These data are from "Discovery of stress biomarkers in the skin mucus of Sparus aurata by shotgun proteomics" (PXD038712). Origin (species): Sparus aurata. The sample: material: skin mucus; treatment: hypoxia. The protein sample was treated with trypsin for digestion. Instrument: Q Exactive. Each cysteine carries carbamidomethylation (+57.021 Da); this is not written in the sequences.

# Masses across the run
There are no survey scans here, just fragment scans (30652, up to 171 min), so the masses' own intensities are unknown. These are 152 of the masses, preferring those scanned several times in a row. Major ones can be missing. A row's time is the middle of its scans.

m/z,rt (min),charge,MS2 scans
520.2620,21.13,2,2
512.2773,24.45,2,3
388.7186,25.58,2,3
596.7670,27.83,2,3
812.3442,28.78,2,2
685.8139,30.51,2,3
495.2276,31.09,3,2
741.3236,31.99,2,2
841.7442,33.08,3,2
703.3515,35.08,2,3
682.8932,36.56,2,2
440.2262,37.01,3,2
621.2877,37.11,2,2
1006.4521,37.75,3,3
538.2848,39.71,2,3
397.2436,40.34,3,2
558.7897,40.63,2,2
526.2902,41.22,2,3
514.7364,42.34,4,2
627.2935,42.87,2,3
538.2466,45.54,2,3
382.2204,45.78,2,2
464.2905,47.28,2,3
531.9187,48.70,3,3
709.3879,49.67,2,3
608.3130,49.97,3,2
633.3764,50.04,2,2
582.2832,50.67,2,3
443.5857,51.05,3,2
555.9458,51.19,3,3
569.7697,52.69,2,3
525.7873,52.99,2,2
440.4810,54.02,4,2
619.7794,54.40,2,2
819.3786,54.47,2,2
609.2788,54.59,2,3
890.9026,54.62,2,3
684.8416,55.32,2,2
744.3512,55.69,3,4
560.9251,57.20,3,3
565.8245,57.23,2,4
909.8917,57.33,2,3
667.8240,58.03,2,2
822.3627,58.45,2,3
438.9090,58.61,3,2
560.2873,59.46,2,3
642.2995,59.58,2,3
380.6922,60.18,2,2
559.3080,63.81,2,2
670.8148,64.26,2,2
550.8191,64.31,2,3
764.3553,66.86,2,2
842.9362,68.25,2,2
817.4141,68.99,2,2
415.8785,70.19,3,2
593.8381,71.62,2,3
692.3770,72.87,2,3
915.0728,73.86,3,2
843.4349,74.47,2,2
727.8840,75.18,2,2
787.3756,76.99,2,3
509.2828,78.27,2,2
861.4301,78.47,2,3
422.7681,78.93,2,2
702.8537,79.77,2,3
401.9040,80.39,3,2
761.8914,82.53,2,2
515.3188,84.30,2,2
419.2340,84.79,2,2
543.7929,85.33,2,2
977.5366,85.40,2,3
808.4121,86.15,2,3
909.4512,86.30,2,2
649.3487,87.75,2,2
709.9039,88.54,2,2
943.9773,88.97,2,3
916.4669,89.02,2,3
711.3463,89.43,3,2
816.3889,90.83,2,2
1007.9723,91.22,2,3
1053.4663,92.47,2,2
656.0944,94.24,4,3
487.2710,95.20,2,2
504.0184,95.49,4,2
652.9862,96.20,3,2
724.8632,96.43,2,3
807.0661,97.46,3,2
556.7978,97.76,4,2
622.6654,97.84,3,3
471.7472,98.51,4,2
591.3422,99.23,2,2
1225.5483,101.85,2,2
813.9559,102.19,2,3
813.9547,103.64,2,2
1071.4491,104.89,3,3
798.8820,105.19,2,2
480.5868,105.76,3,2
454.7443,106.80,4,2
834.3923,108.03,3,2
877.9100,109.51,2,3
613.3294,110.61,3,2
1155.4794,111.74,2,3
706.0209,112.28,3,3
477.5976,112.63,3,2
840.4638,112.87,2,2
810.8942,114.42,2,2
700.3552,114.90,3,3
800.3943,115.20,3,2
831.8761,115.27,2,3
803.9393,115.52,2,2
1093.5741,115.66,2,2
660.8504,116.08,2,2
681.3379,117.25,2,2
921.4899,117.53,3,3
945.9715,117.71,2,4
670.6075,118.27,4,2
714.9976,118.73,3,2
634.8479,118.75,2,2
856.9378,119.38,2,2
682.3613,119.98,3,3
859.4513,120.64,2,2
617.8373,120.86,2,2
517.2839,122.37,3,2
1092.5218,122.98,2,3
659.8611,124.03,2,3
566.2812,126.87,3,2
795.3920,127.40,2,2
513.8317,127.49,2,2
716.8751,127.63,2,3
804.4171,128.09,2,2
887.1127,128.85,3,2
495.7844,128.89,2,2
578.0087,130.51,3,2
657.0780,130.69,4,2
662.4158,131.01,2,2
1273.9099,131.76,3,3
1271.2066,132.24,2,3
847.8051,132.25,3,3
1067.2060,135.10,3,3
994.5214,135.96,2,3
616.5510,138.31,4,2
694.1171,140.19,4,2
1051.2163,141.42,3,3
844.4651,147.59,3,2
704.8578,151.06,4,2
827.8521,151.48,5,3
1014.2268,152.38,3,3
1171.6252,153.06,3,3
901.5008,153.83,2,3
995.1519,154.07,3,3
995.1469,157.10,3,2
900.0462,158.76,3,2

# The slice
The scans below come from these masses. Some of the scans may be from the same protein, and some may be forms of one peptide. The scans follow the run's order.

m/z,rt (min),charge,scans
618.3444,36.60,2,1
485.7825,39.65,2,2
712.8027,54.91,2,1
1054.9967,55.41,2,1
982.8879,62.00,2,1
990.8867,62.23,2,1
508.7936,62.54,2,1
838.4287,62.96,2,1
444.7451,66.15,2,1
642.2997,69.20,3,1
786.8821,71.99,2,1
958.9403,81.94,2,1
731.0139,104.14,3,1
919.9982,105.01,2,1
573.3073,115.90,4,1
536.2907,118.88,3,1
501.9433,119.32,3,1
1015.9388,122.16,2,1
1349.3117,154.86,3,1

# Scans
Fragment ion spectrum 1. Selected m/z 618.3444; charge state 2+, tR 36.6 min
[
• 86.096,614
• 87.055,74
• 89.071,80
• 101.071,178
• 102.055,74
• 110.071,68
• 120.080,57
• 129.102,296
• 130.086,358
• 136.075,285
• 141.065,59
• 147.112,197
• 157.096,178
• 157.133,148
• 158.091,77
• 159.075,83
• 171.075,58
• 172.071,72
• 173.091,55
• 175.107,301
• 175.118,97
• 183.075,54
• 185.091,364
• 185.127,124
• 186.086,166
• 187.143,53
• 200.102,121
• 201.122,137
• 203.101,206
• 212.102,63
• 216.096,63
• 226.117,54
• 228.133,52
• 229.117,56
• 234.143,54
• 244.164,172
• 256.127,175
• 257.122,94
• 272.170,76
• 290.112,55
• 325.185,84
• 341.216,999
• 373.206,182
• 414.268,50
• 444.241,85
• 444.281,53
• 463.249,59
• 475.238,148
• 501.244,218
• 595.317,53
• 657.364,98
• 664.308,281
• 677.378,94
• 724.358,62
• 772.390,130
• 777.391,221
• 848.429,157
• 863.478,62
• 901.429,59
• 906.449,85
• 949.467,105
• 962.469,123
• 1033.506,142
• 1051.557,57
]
Annotation:
m/z 86.096: imm(L/I)
m/z 87.055: imm(N)
m/z 129.102: y1-18
m/z 130.086: y1-17
m/z 147.112: y1
m/z 157.133: a2
m/z 185.127: b2
m/z 244.164: a3
m/z 373.206: b4
m/z 463.249: y4
m/z 677.378: y6
m/z 863.478: y8
m/z 1051.557: y10
Suggested sequence: LASTSVTLTNTK (fairly high)
Source protein: a variant or close relative of Complement C3-like (LOC115582874, A0A671YQN5)
Another precursor seems to contribute: TTANAIYCPPK, charge 2, m/z 618.31; its peaks: b2 203.101, y3 341.216, y4 501.244, y5 664.308, y6 777.391, y7 848.429, y8 962.469, y9 1033.506

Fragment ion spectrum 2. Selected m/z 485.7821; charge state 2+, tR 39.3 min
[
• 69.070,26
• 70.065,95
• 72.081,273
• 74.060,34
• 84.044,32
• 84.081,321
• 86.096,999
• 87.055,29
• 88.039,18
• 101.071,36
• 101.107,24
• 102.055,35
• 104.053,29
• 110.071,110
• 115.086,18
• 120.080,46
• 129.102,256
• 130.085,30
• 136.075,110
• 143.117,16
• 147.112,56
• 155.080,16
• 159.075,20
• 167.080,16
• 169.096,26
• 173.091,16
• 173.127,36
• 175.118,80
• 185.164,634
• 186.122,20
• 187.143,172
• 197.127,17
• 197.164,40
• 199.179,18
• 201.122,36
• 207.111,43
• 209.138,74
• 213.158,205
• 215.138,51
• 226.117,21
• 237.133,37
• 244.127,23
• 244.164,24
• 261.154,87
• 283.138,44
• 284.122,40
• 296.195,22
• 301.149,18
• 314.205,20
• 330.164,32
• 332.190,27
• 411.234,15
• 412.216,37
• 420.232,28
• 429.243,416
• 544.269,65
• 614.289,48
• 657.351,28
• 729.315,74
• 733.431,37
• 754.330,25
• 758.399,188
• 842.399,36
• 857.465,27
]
Annotation:
m/z 70.065: imm(P)
m/z 72.081: imm(V)
m/z 74.060: imm(T)
m/z 84.081: imm(K-17)
m/z 86.096: imm(L/I)
m/z 87.055: imm(N)
m/z 88.039: imm(D)
m/z 101.107: imm(K)
m/z 129.102: y1-18
m/z 130.085: y1-17
m/z 147.112: y1
m/z 169.096: internal PA
m/z 173.127: internal VT-28
m/z 185.164: a2
m/z 187.143: internal TL-28
m/z 197.127: internal TL-18
m/z 201.122: internal VT
m/z 213.158: b2
m/z 215.138: internal TL
m/z 244.127: y2-17
m/z 261.154: y2
m/z 283.138: internal PAN
m/z 284.122: internal DPA
m/z 296.195: b3-18
m/z 314.205: b3
m/z 330.164: internal TLD
m/z 332.190: y3
m/z 411.234: y4-18
m/z 412.216: y4-17
m/z 420.232: y8-18(2+)
m/z 429.243: y4
m/z 544.269: y5
m/z 657.351: y6
m/z 758.399: y7
m/z 857.465: y8
Suggested sequence: IVTLDPANK (high)
Source protein: Complement C3-like (LOC115582874, A0A671YQN5)

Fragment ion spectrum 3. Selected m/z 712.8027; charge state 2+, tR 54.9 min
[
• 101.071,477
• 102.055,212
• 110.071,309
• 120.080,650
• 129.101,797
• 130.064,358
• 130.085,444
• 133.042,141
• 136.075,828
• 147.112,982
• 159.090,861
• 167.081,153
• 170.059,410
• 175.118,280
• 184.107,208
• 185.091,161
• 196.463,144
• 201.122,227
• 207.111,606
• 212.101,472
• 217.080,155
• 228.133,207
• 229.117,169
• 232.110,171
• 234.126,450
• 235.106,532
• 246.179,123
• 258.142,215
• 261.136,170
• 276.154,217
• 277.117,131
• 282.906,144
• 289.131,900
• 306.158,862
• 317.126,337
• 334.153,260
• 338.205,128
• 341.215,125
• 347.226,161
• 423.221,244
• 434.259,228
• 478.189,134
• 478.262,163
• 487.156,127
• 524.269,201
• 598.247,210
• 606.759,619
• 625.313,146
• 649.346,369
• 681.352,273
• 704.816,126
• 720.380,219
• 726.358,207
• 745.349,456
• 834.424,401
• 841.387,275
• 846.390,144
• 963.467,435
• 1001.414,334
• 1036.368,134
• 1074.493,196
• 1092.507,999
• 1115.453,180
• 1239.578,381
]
Annotation:
m/z 101.071: imm(Q)
m/z 102.055: imm(E)
m/z 120.080: imm(F)
m/z 129.101: y1-18
m/z 130.085: y1-17
m/z 133.042: imm(C(cam))
m/z 147.112: y1
m/z 185.091: a2
m/z 258.142: y2-18
m/z 276.154: y2
m/z 423.221: y3
m/z 487.156: internal PNCD
m/z 524.269: y4
m/z 598.247: y10-17(2+)
m/z 606.759: y10(2+)
m/z 625.313: y5
m/z 726.358: y6
m/z 841.387: y7
m/z 1001.414: y8
m/z 1115.453: y9
Suggested sequence: (pyro)-QTPNCDTTTFEK (high)
Source protein: Complement C3-like (LOC115582874, A0A671YQN5)
Another precursor seems to contribute: WFEENASQSTVK, charge 2, m/z 713.33; its peaks: y2 246.179, b2 334.153, y3 347.226, y4 434.259, y6 649.346, y7 720.380, y8 834.424, y9 963.467, y10 1092.507, y11 1239.578

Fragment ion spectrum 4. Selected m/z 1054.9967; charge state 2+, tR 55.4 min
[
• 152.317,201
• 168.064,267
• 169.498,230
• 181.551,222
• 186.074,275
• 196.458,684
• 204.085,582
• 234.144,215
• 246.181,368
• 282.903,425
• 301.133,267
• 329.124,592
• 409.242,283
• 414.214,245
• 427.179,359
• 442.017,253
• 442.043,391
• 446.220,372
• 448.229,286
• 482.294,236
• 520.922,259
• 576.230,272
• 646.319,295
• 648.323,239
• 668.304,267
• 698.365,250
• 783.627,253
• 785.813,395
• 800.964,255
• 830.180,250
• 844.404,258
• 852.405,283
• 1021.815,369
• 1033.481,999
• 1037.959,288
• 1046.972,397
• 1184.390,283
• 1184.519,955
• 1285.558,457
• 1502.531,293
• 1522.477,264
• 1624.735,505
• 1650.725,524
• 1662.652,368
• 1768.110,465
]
Annotation:
m/z 246.181: y2
m/z 409.242: y3
m/z 698.365: y6
m/z 1184.519: y10
m/z 1285.558: y11
Suggested sequence: LPACPRQTPNCDTTSYVK isolated at M+1 (medium)
Source protein: a variant or close relative of Complement C3-like (LOC115582874, A0A671YQN5), if the peptide is right

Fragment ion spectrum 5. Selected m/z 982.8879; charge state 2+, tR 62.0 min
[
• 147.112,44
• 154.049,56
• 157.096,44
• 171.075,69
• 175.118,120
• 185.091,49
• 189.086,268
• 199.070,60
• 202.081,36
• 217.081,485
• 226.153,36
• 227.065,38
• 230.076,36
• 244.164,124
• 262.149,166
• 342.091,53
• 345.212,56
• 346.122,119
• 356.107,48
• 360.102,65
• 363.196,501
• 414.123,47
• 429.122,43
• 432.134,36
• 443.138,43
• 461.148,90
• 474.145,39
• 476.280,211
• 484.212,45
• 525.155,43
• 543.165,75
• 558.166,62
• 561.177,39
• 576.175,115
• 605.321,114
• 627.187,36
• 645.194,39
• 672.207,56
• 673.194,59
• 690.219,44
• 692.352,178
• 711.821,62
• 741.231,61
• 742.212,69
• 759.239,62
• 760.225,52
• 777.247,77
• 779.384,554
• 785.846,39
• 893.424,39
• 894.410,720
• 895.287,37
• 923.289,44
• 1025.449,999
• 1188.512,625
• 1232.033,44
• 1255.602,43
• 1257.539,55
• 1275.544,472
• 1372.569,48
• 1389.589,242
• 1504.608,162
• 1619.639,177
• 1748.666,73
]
Annotation:
m/z 175.118: y1
m/z 189.086: a2
m/z 199.070: b2-18
m/z 202.081: internal NS
m/z 217.081: b2
m/z 230.076: internal DN
m/z 262.149: y2
m/z 342.091: internal EDD-18
m/z 346.122: b3
m/z 360.102: internal EDD
m/z 363.196: y3
m/z 432.134: internal DDNS
m/z 443.138: b4-18
m/z 461.148: b4
m/z 474.145: internal EDDN
m/z 476.280: y4
m/z 558.166: b5-18
m/z 576.175: b5
m/z 605.321: y5
m/z 672.207: b6-18
m/z 673.194: b6-17
m/z 690.219: b6
m/z 692.352: y6
m/z 759.239: b7-18
m/z 760.225: b7-17
m/z 777.247: b7
m/z 779.384: y7
m/z 894.410: y8
m/z 923.289: b8-17
m/z 1025.449: y9
m/z 1188.512: y10
m/z 1257.539: y11-18
m/z 1275.544: y11
m/z 1372.569: y12-17
m/z 1389.589: y12
m/z 1504.608: y13
m/z 1619.639: y14
m/z 1748.666: y15
Suggested sequence: SEEDDNSYMDSSEITSR (high)
Source protein: Complement C3-like (LOC115582874, A0A671YQN5)

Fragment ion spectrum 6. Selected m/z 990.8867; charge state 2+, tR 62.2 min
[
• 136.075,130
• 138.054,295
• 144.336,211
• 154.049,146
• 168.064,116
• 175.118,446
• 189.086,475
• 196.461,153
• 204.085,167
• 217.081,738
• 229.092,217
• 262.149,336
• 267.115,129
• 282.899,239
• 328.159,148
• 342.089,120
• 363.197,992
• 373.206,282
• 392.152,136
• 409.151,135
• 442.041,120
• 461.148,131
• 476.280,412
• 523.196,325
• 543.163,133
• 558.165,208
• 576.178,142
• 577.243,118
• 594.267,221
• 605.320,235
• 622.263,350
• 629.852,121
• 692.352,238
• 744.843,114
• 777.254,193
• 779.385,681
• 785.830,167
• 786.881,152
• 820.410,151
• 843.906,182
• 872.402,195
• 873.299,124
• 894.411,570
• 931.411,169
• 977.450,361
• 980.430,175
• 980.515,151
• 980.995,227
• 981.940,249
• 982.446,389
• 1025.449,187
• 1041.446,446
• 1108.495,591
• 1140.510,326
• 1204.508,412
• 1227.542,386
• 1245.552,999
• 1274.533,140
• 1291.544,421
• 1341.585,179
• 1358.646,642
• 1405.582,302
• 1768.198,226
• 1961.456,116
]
Against scan 5, this peptide measures about 16.00 Da heavier. The peaks in common include that scan's y1, y2, y3, y4, y5, y6, y7 and y8. Shifted by that mass: that scan's y9 to 1041.446, y10 to 1204.508, y11 to 1291.544, y12 to 1405.582.
Annotation:
m/z 136.075: imm(Y)
m/z 175.118: y1
m/z 189.086: a2
m/z 217.081: b2
m/z 262.149: y2
m/z 363.197: y3
m/z 461.148: b4
m/z 476.280: y4
m/z 558.165: b5-18
m/z 576.178: b5
m/z 605.320: y5
m/z 692.352: y6
m/z 777.254: b7
m/z 779.385: y7
m/z 894.411: y8
m/z 977.450: y9-64
m/z 1041.446: y9
m/z 1140.510: y10-64
m/z 1204.508: y10
m/z 1227.542: y11-64
m/z 1291.544: y11
m/z 1341.585: y12-64
m/z 1405.582: y12
Suggested sequence: SEEDDNSYM(ox)DSSEITSR (high)
Source protein: Complement C3-like (LOC115582874, A0A671YQN5)
Another precursor seems to contribute: MYNNVLHQCEINSTTR, charge 2, m/z 990.46; its peaks: b3 409.151, b4 523.196, b5 622.263, y7 820.410, b7 872.402, y9 1108.495, y10 1245.552, y11 1358.646

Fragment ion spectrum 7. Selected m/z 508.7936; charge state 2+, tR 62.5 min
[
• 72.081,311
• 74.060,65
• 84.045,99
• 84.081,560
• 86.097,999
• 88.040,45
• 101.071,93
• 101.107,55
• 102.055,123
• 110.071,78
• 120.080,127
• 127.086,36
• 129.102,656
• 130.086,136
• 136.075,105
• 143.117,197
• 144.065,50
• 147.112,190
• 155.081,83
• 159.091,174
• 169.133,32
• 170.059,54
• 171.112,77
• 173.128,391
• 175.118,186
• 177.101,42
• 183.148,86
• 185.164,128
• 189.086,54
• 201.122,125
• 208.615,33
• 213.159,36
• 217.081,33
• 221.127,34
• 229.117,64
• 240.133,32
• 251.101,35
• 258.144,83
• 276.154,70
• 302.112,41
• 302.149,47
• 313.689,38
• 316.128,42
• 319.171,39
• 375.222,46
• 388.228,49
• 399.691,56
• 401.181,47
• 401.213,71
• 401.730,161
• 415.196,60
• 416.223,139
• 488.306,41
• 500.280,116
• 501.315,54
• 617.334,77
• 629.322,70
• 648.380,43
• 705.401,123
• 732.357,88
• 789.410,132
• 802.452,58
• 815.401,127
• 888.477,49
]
Annotation:
m/z 72.081: imm(V)
m/z 84.045: imm(E-18)
m/z 84.081: imm(K-17)
m/z 86.097: imm(L/I)
m/z 88.040: imm(D)
m/z 101.107: a1
m/z 102.055: imm(E)
m/z 129.102: y1-18
m/z 130.086: y1-17
m/z 147.112: y1
m/z 159.091: imm(W)
m/z 258.144: y2-18
m/z 276.154: y2
m/z 375.222: y3
m/z 401.181: internal VWD
m/z 415.196: internal WDI
m/z 488.306: y4
m/z 500.280: parent-17(2+)
m/z 789.410: y6
m/z 888.477: y7
Suggested sequence: KVWDIVEK (medium) / KVWDLVEK (very low)
Source protein: Complement C3-like (LOC115582874, A0A671YQN5)

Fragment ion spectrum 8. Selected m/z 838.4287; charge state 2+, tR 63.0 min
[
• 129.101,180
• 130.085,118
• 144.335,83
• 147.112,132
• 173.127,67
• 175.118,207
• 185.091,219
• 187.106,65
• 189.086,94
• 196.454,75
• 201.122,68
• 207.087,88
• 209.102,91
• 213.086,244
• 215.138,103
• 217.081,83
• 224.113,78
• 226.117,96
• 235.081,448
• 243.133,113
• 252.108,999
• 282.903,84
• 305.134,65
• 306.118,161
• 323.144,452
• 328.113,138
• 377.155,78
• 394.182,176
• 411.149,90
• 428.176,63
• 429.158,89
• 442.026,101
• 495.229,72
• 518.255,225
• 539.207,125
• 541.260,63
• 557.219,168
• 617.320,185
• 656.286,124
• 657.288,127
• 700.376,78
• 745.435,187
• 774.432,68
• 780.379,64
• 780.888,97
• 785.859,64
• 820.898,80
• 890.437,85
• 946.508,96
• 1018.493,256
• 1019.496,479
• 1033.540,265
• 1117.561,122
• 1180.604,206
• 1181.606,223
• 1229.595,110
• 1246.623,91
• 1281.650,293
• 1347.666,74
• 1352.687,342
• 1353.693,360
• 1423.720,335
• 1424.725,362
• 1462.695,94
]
Annotation: none made
Suggested sequence: no confident match
Some peaks fit a peptide that may have been co-isolated: NHAATFSSNPQFVVR, charge 2, m/z 837.92; its peaks: y1 175.118, b2 252.108, b3 323.144, b4 394.182, b5 495.229, y6 745.435, y8 946.508, y9 1033.540, y10 1180.604, y11 1281.650, y12 1352.687

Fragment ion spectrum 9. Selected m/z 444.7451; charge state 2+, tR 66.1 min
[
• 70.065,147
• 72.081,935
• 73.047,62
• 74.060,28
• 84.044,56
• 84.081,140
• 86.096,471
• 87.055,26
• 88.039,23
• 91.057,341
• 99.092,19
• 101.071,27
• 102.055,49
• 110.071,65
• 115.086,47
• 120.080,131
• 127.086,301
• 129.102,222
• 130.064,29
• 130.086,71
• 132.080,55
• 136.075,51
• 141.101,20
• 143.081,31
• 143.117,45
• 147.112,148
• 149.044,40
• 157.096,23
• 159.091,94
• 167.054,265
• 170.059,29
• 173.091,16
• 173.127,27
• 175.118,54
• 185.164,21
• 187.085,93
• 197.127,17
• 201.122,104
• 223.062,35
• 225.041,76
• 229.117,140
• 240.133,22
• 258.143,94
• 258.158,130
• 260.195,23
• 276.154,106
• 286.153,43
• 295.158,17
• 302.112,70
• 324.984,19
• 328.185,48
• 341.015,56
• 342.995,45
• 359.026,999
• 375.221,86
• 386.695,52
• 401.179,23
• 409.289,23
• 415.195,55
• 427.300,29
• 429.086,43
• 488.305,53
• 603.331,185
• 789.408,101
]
Annotation:
m/z 72.081: imm(V)
m/z 84.044: imm(E-18)
m/z 84.081: imm(K-17)
m/z 86.096: imm(L/I)
m/z 88.039: imm(D)
m/z 102.055: imm(E)
m/z 129.102: y1-18
m/z 130.086: y1-17
m/z 147.112: y1
m/z 159.091: imm(W)
m/z 258.143: y2-18
m/z 258.158: a2
m/z 276.154: y2
m/z 286.153: b2
m/z 328.185: internal DIV
m/z 375.221: y3
m/z 386.695: y6-17(2+)
m/z 401.179: b3
m/z 415.195: internal WDI
m/z 488.305: y4
m/z 603.331: y5
m/z 789.408: y6
Suggested sequence: VWDIVEK (medium) / VWDLVEK (very low)
Source protein: Complement C3-like (LOC115582874, A0A671YQN5)

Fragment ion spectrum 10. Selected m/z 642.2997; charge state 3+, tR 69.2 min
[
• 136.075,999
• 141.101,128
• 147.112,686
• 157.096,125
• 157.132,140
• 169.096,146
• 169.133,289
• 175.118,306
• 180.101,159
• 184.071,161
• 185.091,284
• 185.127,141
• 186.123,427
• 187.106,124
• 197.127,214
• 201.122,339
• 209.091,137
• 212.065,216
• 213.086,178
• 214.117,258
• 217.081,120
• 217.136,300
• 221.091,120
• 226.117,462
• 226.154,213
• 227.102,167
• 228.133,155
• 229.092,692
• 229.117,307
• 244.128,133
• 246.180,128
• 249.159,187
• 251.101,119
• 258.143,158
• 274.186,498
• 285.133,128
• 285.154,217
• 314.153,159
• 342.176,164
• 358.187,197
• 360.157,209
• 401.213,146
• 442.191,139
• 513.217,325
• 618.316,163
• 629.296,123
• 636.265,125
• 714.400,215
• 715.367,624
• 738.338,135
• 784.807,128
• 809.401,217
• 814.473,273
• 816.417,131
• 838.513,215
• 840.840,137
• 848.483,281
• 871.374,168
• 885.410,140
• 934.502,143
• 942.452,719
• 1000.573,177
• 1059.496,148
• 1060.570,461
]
Annotation:
m/z 136.075: imm(Y)
m/z 147.112: y1
m/z 246.180: y2
m/z 285.133: b2
m/z 513.217: b4
m/z 809.401: y7
m/z 1059.496: y9
Suggested sequence: FHNNPQQSYSAEFEVK (fairly high)
Source protein: Complement C3-like (LOC115582874, A0A671YQN5)

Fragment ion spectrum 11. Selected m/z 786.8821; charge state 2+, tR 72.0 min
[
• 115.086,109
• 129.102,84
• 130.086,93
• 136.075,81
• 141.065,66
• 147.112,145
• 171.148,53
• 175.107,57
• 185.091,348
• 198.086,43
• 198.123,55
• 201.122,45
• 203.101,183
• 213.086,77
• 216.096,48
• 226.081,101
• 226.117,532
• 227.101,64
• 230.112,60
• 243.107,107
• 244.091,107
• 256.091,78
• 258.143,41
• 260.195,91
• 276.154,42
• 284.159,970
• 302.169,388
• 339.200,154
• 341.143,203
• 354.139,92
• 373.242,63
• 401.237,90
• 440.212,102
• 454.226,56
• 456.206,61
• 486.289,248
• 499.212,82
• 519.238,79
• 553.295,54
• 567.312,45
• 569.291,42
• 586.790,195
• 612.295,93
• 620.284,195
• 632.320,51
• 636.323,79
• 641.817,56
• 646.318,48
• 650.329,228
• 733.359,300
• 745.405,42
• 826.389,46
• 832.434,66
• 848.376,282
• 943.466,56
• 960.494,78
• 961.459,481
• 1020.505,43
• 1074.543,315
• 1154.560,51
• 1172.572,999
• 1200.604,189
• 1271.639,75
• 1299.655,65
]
Annotation:
m/z 129.102: y1-18
m/z 130.086: y1-17
m/z 141.065: b2-18
m/z 147.112: y1
m/z 256.091: b3-18
m/z 260.195: y2
m/z 339.200: internal PQI
m/z 341.143: internal DPQ
m/z 454.226: internal DPQI
m/z 486.289: y4
m/z 499.212: b5
m/z 567.312: internal PQILD
m/z 612.295: b6
m/z 641.817: y11-17(2+)
m/z 646.318: y5
m/z 650.329: y11(2+)
m/z 848.376: y7
m/z 961.459: y8
m/z 1074.543: y9
m/z 1299.655: y11
Suggested sequence: ASDPQILDSCPEIK (high)
Source protein: Pyridoxal phosphate homeostasis protein (PLPBP, A0A671TTM1)
Another precursor seems to contribute: TTVVPDQVLGTDAEK, charge 2, m/z 786.91; its peaks: b2 203.101, y2 276.154, b3 302.169, b4 401.237, y6 620.284, y8 832.434, y9 960.494, y11 1172.572, y12 1271.639

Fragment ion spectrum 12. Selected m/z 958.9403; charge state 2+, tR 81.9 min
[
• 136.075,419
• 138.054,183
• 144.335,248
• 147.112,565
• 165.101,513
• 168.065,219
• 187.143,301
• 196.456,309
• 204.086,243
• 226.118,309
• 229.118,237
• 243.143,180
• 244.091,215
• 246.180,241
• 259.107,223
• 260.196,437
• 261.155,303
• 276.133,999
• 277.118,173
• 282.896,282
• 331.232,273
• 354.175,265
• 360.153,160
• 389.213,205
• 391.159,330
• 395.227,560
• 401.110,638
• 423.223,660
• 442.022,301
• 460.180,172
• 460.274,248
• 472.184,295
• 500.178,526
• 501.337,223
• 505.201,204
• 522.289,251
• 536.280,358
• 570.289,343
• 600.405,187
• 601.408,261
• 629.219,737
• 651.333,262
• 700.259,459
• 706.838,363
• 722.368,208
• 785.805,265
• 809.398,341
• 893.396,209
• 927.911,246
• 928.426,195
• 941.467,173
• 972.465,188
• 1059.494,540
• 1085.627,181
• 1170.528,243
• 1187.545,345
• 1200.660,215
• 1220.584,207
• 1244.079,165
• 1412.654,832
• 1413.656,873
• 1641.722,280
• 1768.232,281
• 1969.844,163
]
Annotation:
m/z 136.075: imm(Y)
m/z 147.112: y1
m/z 246.180: y2
m/z 259.107: b2-17
m/z 276.133: b2
m/z 354.175: internal PQQ
m/z 391.159: b3
m/z 505.201: b4
m/z 522.289: y4
m/z 651.333: y5
m/z 706.838: y12(2+)
m/z 722.368: y6
m/z 809.398: y7
m/z 972.465: y8
m/z 1059.494: y9
m/z 1170.528: y10-17
m/z 1187.545: y10
m/z 1412.654: y12
m/z 1413.656: y12 isotope
m/z 1641.722: y14
Suggested sequence: FQDNPQQSYSAEFEVK (high)
Source protein: a variant or close relative of Complement C3-like (LOC115582874, A0A671YQN5)

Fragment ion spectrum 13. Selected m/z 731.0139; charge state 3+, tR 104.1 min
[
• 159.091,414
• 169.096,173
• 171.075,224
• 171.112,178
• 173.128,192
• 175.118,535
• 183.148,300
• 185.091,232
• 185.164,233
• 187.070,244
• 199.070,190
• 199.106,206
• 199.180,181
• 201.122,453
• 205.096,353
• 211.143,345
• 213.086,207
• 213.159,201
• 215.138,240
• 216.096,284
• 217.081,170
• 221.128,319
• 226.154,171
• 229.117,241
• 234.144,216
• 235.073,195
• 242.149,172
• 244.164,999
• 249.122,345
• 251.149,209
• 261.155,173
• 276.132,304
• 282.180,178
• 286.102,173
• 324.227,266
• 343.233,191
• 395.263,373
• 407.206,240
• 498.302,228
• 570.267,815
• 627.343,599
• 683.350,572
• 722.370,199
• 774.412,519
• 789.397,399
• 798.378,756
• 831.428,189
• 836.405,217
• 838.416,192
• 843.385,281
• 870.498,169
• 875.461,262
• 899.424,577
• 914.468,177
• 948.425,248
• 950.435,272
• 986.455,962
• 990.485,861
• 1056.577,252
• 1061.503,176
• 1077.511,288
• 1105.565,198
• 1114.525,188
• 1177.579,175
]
Annotation:
m/z 175.118: y1
m/z 407.206: y3
m/z 498.302: b4
m/z 570.267: y4
m/z 627.343: b5
m/z 683.350: y5
m/z 774.412: b6
m/z 798.378: y6
m/z 875.461: b7
m/z 899.424: y7
m/z 986.455: y8
m/z 990.485: b8
m/z 1077.511: b9
m/z 1114.525: y9
Suggested sequence: VRLEEFTDSQSTDIYTMR (high)
Source protein: a variant or close relative of Complement C3-like (LOC115582874, A0A671YQN5)

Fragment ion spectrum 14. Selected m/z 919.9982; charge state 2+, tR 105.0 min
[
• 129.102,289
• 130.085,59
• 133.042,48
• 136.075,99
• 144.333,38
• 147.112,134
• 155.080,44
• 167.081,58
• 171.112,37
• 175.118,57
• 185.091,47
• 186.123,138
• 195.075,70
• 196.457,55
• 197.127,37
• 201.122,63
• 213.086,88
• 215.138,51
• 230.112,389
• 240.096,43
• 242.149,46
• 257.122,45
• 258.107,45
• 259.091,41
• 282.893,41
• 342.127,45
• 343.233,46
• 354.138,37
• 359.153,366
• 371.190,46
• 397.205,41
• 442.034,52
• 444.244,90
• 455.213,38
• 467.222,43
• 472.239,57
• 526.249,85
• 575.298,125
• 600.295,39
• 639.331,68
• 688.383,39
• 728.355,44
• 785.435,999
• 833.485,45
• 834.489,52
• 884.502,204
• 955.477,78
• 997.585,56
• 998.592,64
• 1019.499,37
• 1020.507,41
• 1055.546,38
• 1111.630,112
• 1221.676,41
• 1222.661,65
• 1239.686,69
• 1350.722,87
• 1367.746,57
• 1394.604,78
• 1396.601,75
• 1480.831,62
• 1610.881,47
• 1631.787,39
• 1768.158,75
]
Annotation:
m/z 129.102: y1-18
m/z 130.085: y1-17
m/z 147.112: y1
m/z 171.112: internal LG
m/z 197.127: internal VP
m/z 213.086: b2-17
m/z 230.112: b2
m/z 240.096: internal QE-18
m/z 242.149: internal IQ
m/z 257.122: internal QQ
m/z 258.107: internal QE
m/z 259.091: internal EE
m/z 342.127: b3-17
m/z 359.153: b3
m/z 371.190: internal QEI
m/z 397.205: internal PLGE
m/z 444.244: a4
m/z 455.213: b4-17
m/z 472.239: b4
m/z 526.249: internal PLGEE
m/z 575.298: y5
m/z 600.295: b5
m/z 639.331: internal PLGEEL
m/z 688.383: y6
m/z 728.355: b6
m/z 785.435: y7
m/z 884.502: y8
m/z 955.477: b8
m/z 997.585: y9
m/z 998.592: y9 isotope
m/z 1111.630: y10
m/z 1221.676: y11-18
m/z 1222.661: y11-17
m/z 1239.686: y11
m/z 1350.722: y12-17
m/z 1367.746: y12
m/z 1480.831: y13
Suggested sequence: TQEIQQNLVPLGEELK (high)
Source protein: Apolipoprotein A-IV (LOC115578371, A0A671Z2I7)

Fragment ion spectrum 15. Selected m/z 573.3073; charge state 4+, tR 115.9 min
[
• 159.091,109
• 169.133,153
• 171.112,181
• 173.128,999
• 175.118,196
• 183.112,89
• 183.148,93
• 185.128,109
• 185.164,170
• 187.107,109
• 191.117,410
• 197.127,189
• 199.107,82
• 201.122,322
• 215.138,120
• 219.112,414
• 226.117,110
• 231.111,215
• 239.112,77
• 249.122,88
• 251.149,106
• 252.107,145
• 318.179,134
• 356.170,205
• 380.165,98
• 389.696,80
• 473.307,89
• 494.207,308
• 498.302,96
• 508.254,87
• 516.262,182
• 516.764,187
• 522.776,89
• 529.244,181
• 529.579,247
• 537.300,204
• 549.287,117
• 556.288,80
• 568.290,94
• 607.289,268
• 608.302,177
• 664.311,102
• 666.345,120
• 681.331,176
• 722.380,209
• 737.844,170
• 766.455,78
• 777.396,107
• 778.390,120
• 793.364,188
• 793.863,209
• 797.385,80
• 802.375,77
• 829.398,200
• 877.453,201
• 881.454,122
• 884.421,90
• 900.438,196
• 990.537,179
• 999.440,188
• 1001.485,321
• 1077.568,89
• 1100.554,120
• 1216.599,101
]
Annotation:
m/z 173.128: a2
m/z 183.112: b2-18
m/z 201.122: b2
m/z 356.170: internal AFH
m/z 498.302: y4
m/z 556.288: b5
m/z 829.398: y7
m/z 881.454: b8
m/z 900.438: y8
m/z 1001.485: y9
m/z 1077.568: b10
m/z 1100.554: y10
Suggested sequence: SLAFHPVEPVLVTASEDHTLK (fairly high)
Source protein: a variant or close relative of Striatin (STRN, A0A671UC45)

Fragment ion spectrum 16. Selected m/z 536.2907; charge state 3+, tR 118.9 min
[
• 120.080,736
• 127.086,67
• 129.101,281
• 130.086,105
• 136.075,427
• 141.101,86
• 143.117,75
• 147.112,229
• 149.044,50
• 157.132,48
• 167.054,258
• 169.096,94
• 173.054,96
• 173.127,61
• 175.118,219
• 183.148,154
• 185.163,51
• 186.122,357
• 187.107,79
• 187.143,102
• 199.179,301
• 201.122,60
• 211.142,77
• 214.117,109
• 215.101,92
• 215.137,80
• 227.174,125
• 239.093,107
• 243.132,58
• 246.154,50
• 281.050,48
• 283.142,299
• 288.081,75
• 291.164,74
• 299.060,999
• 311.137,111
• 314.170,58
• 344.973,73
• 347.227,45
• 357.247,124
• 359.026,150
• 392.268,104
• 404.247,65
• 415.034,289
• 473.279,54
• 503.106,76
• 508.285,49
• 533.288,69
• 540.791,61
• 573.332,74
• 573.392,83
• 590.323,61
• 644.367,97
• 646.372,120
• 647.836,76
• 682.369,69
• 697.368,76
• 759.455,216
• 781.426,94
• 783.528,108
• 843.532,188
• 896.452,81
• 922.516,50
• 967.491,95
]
Annotation:
m/z 175.118: y1
m/z 186.122: a2
m/z 214.117: b2
m/z 540.791: y10(2+)
m/z 573.332: y5
m/z 590.323: y11(2+)
m/z 644.367: y6
m/z 647.836: y12(2+)
m/z 697.368: y13(2+)
m/z 781.426: y7
m/z 896.452: y8
m/z 967.491: y9
Suggested sequence: NVVDVLADHAGELVR (high)
Source protein: Runt-related transcription factor (RUNX3, A0A671WDT9)

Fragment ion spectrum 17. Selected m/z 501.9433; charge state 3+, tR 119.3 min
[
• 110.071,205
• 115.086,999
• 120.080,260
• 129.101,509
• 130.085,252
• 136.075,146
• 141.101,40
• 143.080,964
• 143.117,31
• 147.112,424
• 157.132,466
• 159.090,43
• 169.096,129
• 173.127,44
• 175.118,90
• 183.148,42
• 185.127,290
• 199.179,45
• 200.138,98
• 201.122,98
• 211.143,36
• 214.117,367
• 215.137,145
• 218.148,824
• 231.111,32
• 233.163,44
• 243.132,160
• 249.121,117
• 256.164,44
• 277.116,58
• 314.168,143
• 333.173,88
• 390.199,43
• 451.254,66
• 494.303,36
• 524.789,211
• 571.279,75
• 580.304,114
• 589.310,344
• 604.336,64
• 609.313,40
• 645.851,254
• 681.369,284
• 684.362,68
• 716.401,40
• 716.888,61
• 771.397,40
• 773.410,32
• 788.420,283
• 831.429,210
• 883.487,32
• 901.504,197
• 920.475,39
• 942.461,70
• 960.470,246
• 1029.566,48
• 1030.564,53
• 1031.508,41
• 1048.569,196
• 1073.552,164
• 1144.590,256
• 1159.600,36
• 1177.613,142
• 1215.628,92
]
Annotation:
m/z 115.086: a2
m/z 120.080: imm(F)
m/z 129.101: y1-18
m/z 130.085: y1-17
m/z 143.080: b2
m/z 147.112: y1
m/z 157.132: internal AL-28
m/z 185.127: internal AL
m/z 200.138: y2-18
m/z 201.122: y2-17
m/z 214.117: b3
m/z 215.137: internal LE-28
m/z 218.148: y2
m/z 243.132: internal LE
m/z 249.121: internal EF-28
m/z 256.164: internal AAL
m/z 277.116: internal EF
m/z 314.168: internal ALE
m/z 333.173: y3
m/z 390.199: internal LEF
m/z 451.254: y8(2+)
m/z 524.789: y9(2+)
m/z 580.304: y10-18(2+)
m/z 589.310: y10(2+)
m/z 645.851: y11(2+)
m/z 681.369: y12(2+)
m/z 716.888: y13(2+)
m/z 771.397: y7-17
m/z 773.410: b8
m/z 788.420: y7
m/z 883.487: y8-18
m/z 901.504: y8
m/z 1030.564: y9-18
m/z 1048.569: y9
m/z 1159.600: y10-18
m/z 1177.613: y10
Suggested sequence: AAALEFLGRLEDAK (high)
Source protein: Stress-induced-phosphoprotein 1 (STIP1, A0A671U2K8)

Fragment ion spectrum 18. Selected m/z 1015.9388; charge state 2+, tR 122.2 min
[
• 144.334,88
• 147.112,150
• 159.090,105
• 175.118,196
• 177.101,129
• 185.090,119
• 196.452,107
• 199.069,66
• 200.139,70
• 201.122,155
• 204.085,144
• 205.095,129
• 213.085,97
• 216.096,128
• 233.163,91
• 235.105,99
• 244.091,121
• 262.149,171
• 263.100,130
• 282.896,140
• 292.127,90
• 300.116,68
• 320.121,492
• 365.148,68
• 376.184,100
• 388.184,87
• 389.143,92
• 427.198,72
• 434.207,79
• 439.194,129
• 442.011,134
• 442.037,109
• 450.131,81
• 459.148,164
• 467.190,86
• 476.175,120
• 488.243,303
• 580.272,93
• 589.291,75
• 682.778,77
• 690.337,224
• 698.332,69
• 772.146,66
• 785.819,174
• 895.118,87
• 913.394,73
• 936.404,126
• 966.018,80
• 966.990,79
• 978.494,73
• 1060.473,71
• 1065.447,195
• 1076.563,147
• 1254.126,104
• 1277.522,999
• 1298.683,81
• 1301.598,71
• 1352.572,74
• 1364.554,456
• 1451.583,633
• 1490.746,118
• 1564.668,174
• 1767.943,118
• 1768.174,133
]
Annotation:
m/z 175.118: y1
m/z 177.101: a2
m/z 185.090: internal SP
m/z 201.122: internal LS
m/z 205.095: b2
m/z 213.085: internal PD
m/z 235.105: internal FD-28
m/z 262.149: y2
m/z 263.100: internal FD
m/z 292.127: a3
m/z 300.116: internal SPD
m/z 320.121: b3
m/z 376.184: internal DFL
m/z 439.194: a4
m/z 467.190: b4
m/z 488.243: y4
m/z 580.272: b5
m/z 589.291: y5
m/z 682.778: y12(2+)
m/z 690.337: y6
m/z 936.404: y8
m/z 1065.447: y9
m/z 1277.522: y11
m/z 1364.554: y12
m/z 1451.583: y13
m/z 1564.668: y14
Suggested sequence: GFDFLSSPDEMDTTPESR (high)
Source protein: Striatin (STRN, A0A671UC45)

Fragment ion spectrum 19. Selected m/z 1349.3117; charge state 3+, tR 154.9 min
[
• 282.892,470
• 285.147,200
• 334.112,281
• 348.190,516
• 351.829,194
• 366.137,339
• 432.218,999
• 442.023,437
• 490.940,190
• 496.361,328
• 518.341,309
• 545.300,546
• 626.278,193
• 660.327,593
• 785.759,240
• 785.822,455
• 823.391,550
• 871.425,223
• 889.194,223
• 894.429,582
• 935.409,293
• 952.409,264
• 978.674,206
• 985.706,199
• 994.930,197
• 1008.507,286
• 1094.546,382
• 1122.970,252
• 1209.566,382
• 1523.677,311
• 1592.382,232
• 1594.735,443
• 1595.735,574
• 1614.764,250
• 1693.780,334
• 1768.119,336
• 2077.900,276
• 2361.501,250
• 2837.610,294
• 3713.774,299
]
Annotation:
m/z 348.190: b3
m/z 432.218: y4
m/z 545.300: y5
m/z 660.327: y6
m/z 823.391: y7
m/z 894.429: y8
m/z 952.409: b9
m/z 1094.546: y10
m/z 1209.566: y11
m/z 1523.677: y14
m/z 1594.735: y15
m/z 1595.735: y15 isotope
m/z 1693.780: y16
Suggested sequence: SFIMGTDEAMESELGLGELAGLTVANEADSLAYDIGNNK (fairly high)
Source protein: Striatin (STRN, A0A671UC45)

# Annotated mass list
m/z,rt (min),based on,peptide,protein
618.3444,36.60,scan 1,LASTSVTLTNTK,a variant or close relative of Complement C3-like (A0A671YQN5)
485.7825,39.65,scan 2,IVTLDPANK,Complement C3-like (A0A671YQN5)
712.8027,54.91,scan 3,(pyro)-QTPNCDTTTFEK,Complement C3-like (A0A671YQN5)
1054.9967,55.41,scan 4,LPACPRQTPNCDTTSYVK isolated at M+1 (uncertain),"a variant or close relative of Complement C3-like (A0A671YQN5), if the peptide is right"
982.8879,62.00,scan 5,SEEDDNSYMDSSEITSR,Complement C3-like (A0A671YQN5)
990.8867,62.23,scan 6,SEEDDNSYM(ox)DSSEITSR,Complement C3-like (A0A671YQN5)
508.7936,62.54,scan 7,KVWDIVEK (I or L uncertain),Complement C3-like (A0A671YQN5)
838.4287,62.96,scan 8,no label,-
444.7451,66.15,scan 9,VWDIVEK (I or L uncertain),Complement C3-like (A0A671YQN5)
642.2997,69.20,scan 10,FHNNPQQSYSAEFEVK,Complement C3-like (A0A671YQN5)
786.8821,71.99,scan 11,ASDPQILDSCPEIK,PLPBP
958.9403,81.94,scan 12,FQDNPQQSYSAEFEVK,a variant or close relative of Complement C3-like (A0A671YQN5)
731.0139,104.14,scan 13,VRLEEFTDSQSTDIYTMR,a variant or close relative of Complement C3-like (A0A671YQN5)
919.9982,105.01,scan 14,TQEIQQNLVPLGEELK,Apolipoprotein A-IV (A0A671Z2I7)
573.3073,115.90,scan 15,SLAFHPVEPVLVTASEDHTLK,a variant or close relative of STRN
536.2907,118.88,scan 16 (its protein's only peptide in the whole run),NVVDVLADHAGELVR,RUNX3 (rests on one peptide)
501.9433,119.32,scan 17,AAALEFLGRLEDAK,STIP1
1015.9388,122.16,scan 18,GFDFLSSPDEMDTTPESR,STRN
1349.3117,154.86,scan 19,SFIMGTDEAMESELGLGELAGLTVANEADSLAYDIGNNK,STRN

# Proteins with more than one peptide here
- Scans 1, 2, 3, 5, 6, 7, 9, 10, 12 and 13: 9 peptides of Complement C3-like (LOC115582874, A0A671YQN5) or of its close relatives. Scan 4 may belong here too.
- Scans 15, 18 and 19: 3 peptides of Striatin (STRN, A0A671UC45) or of its close relatives.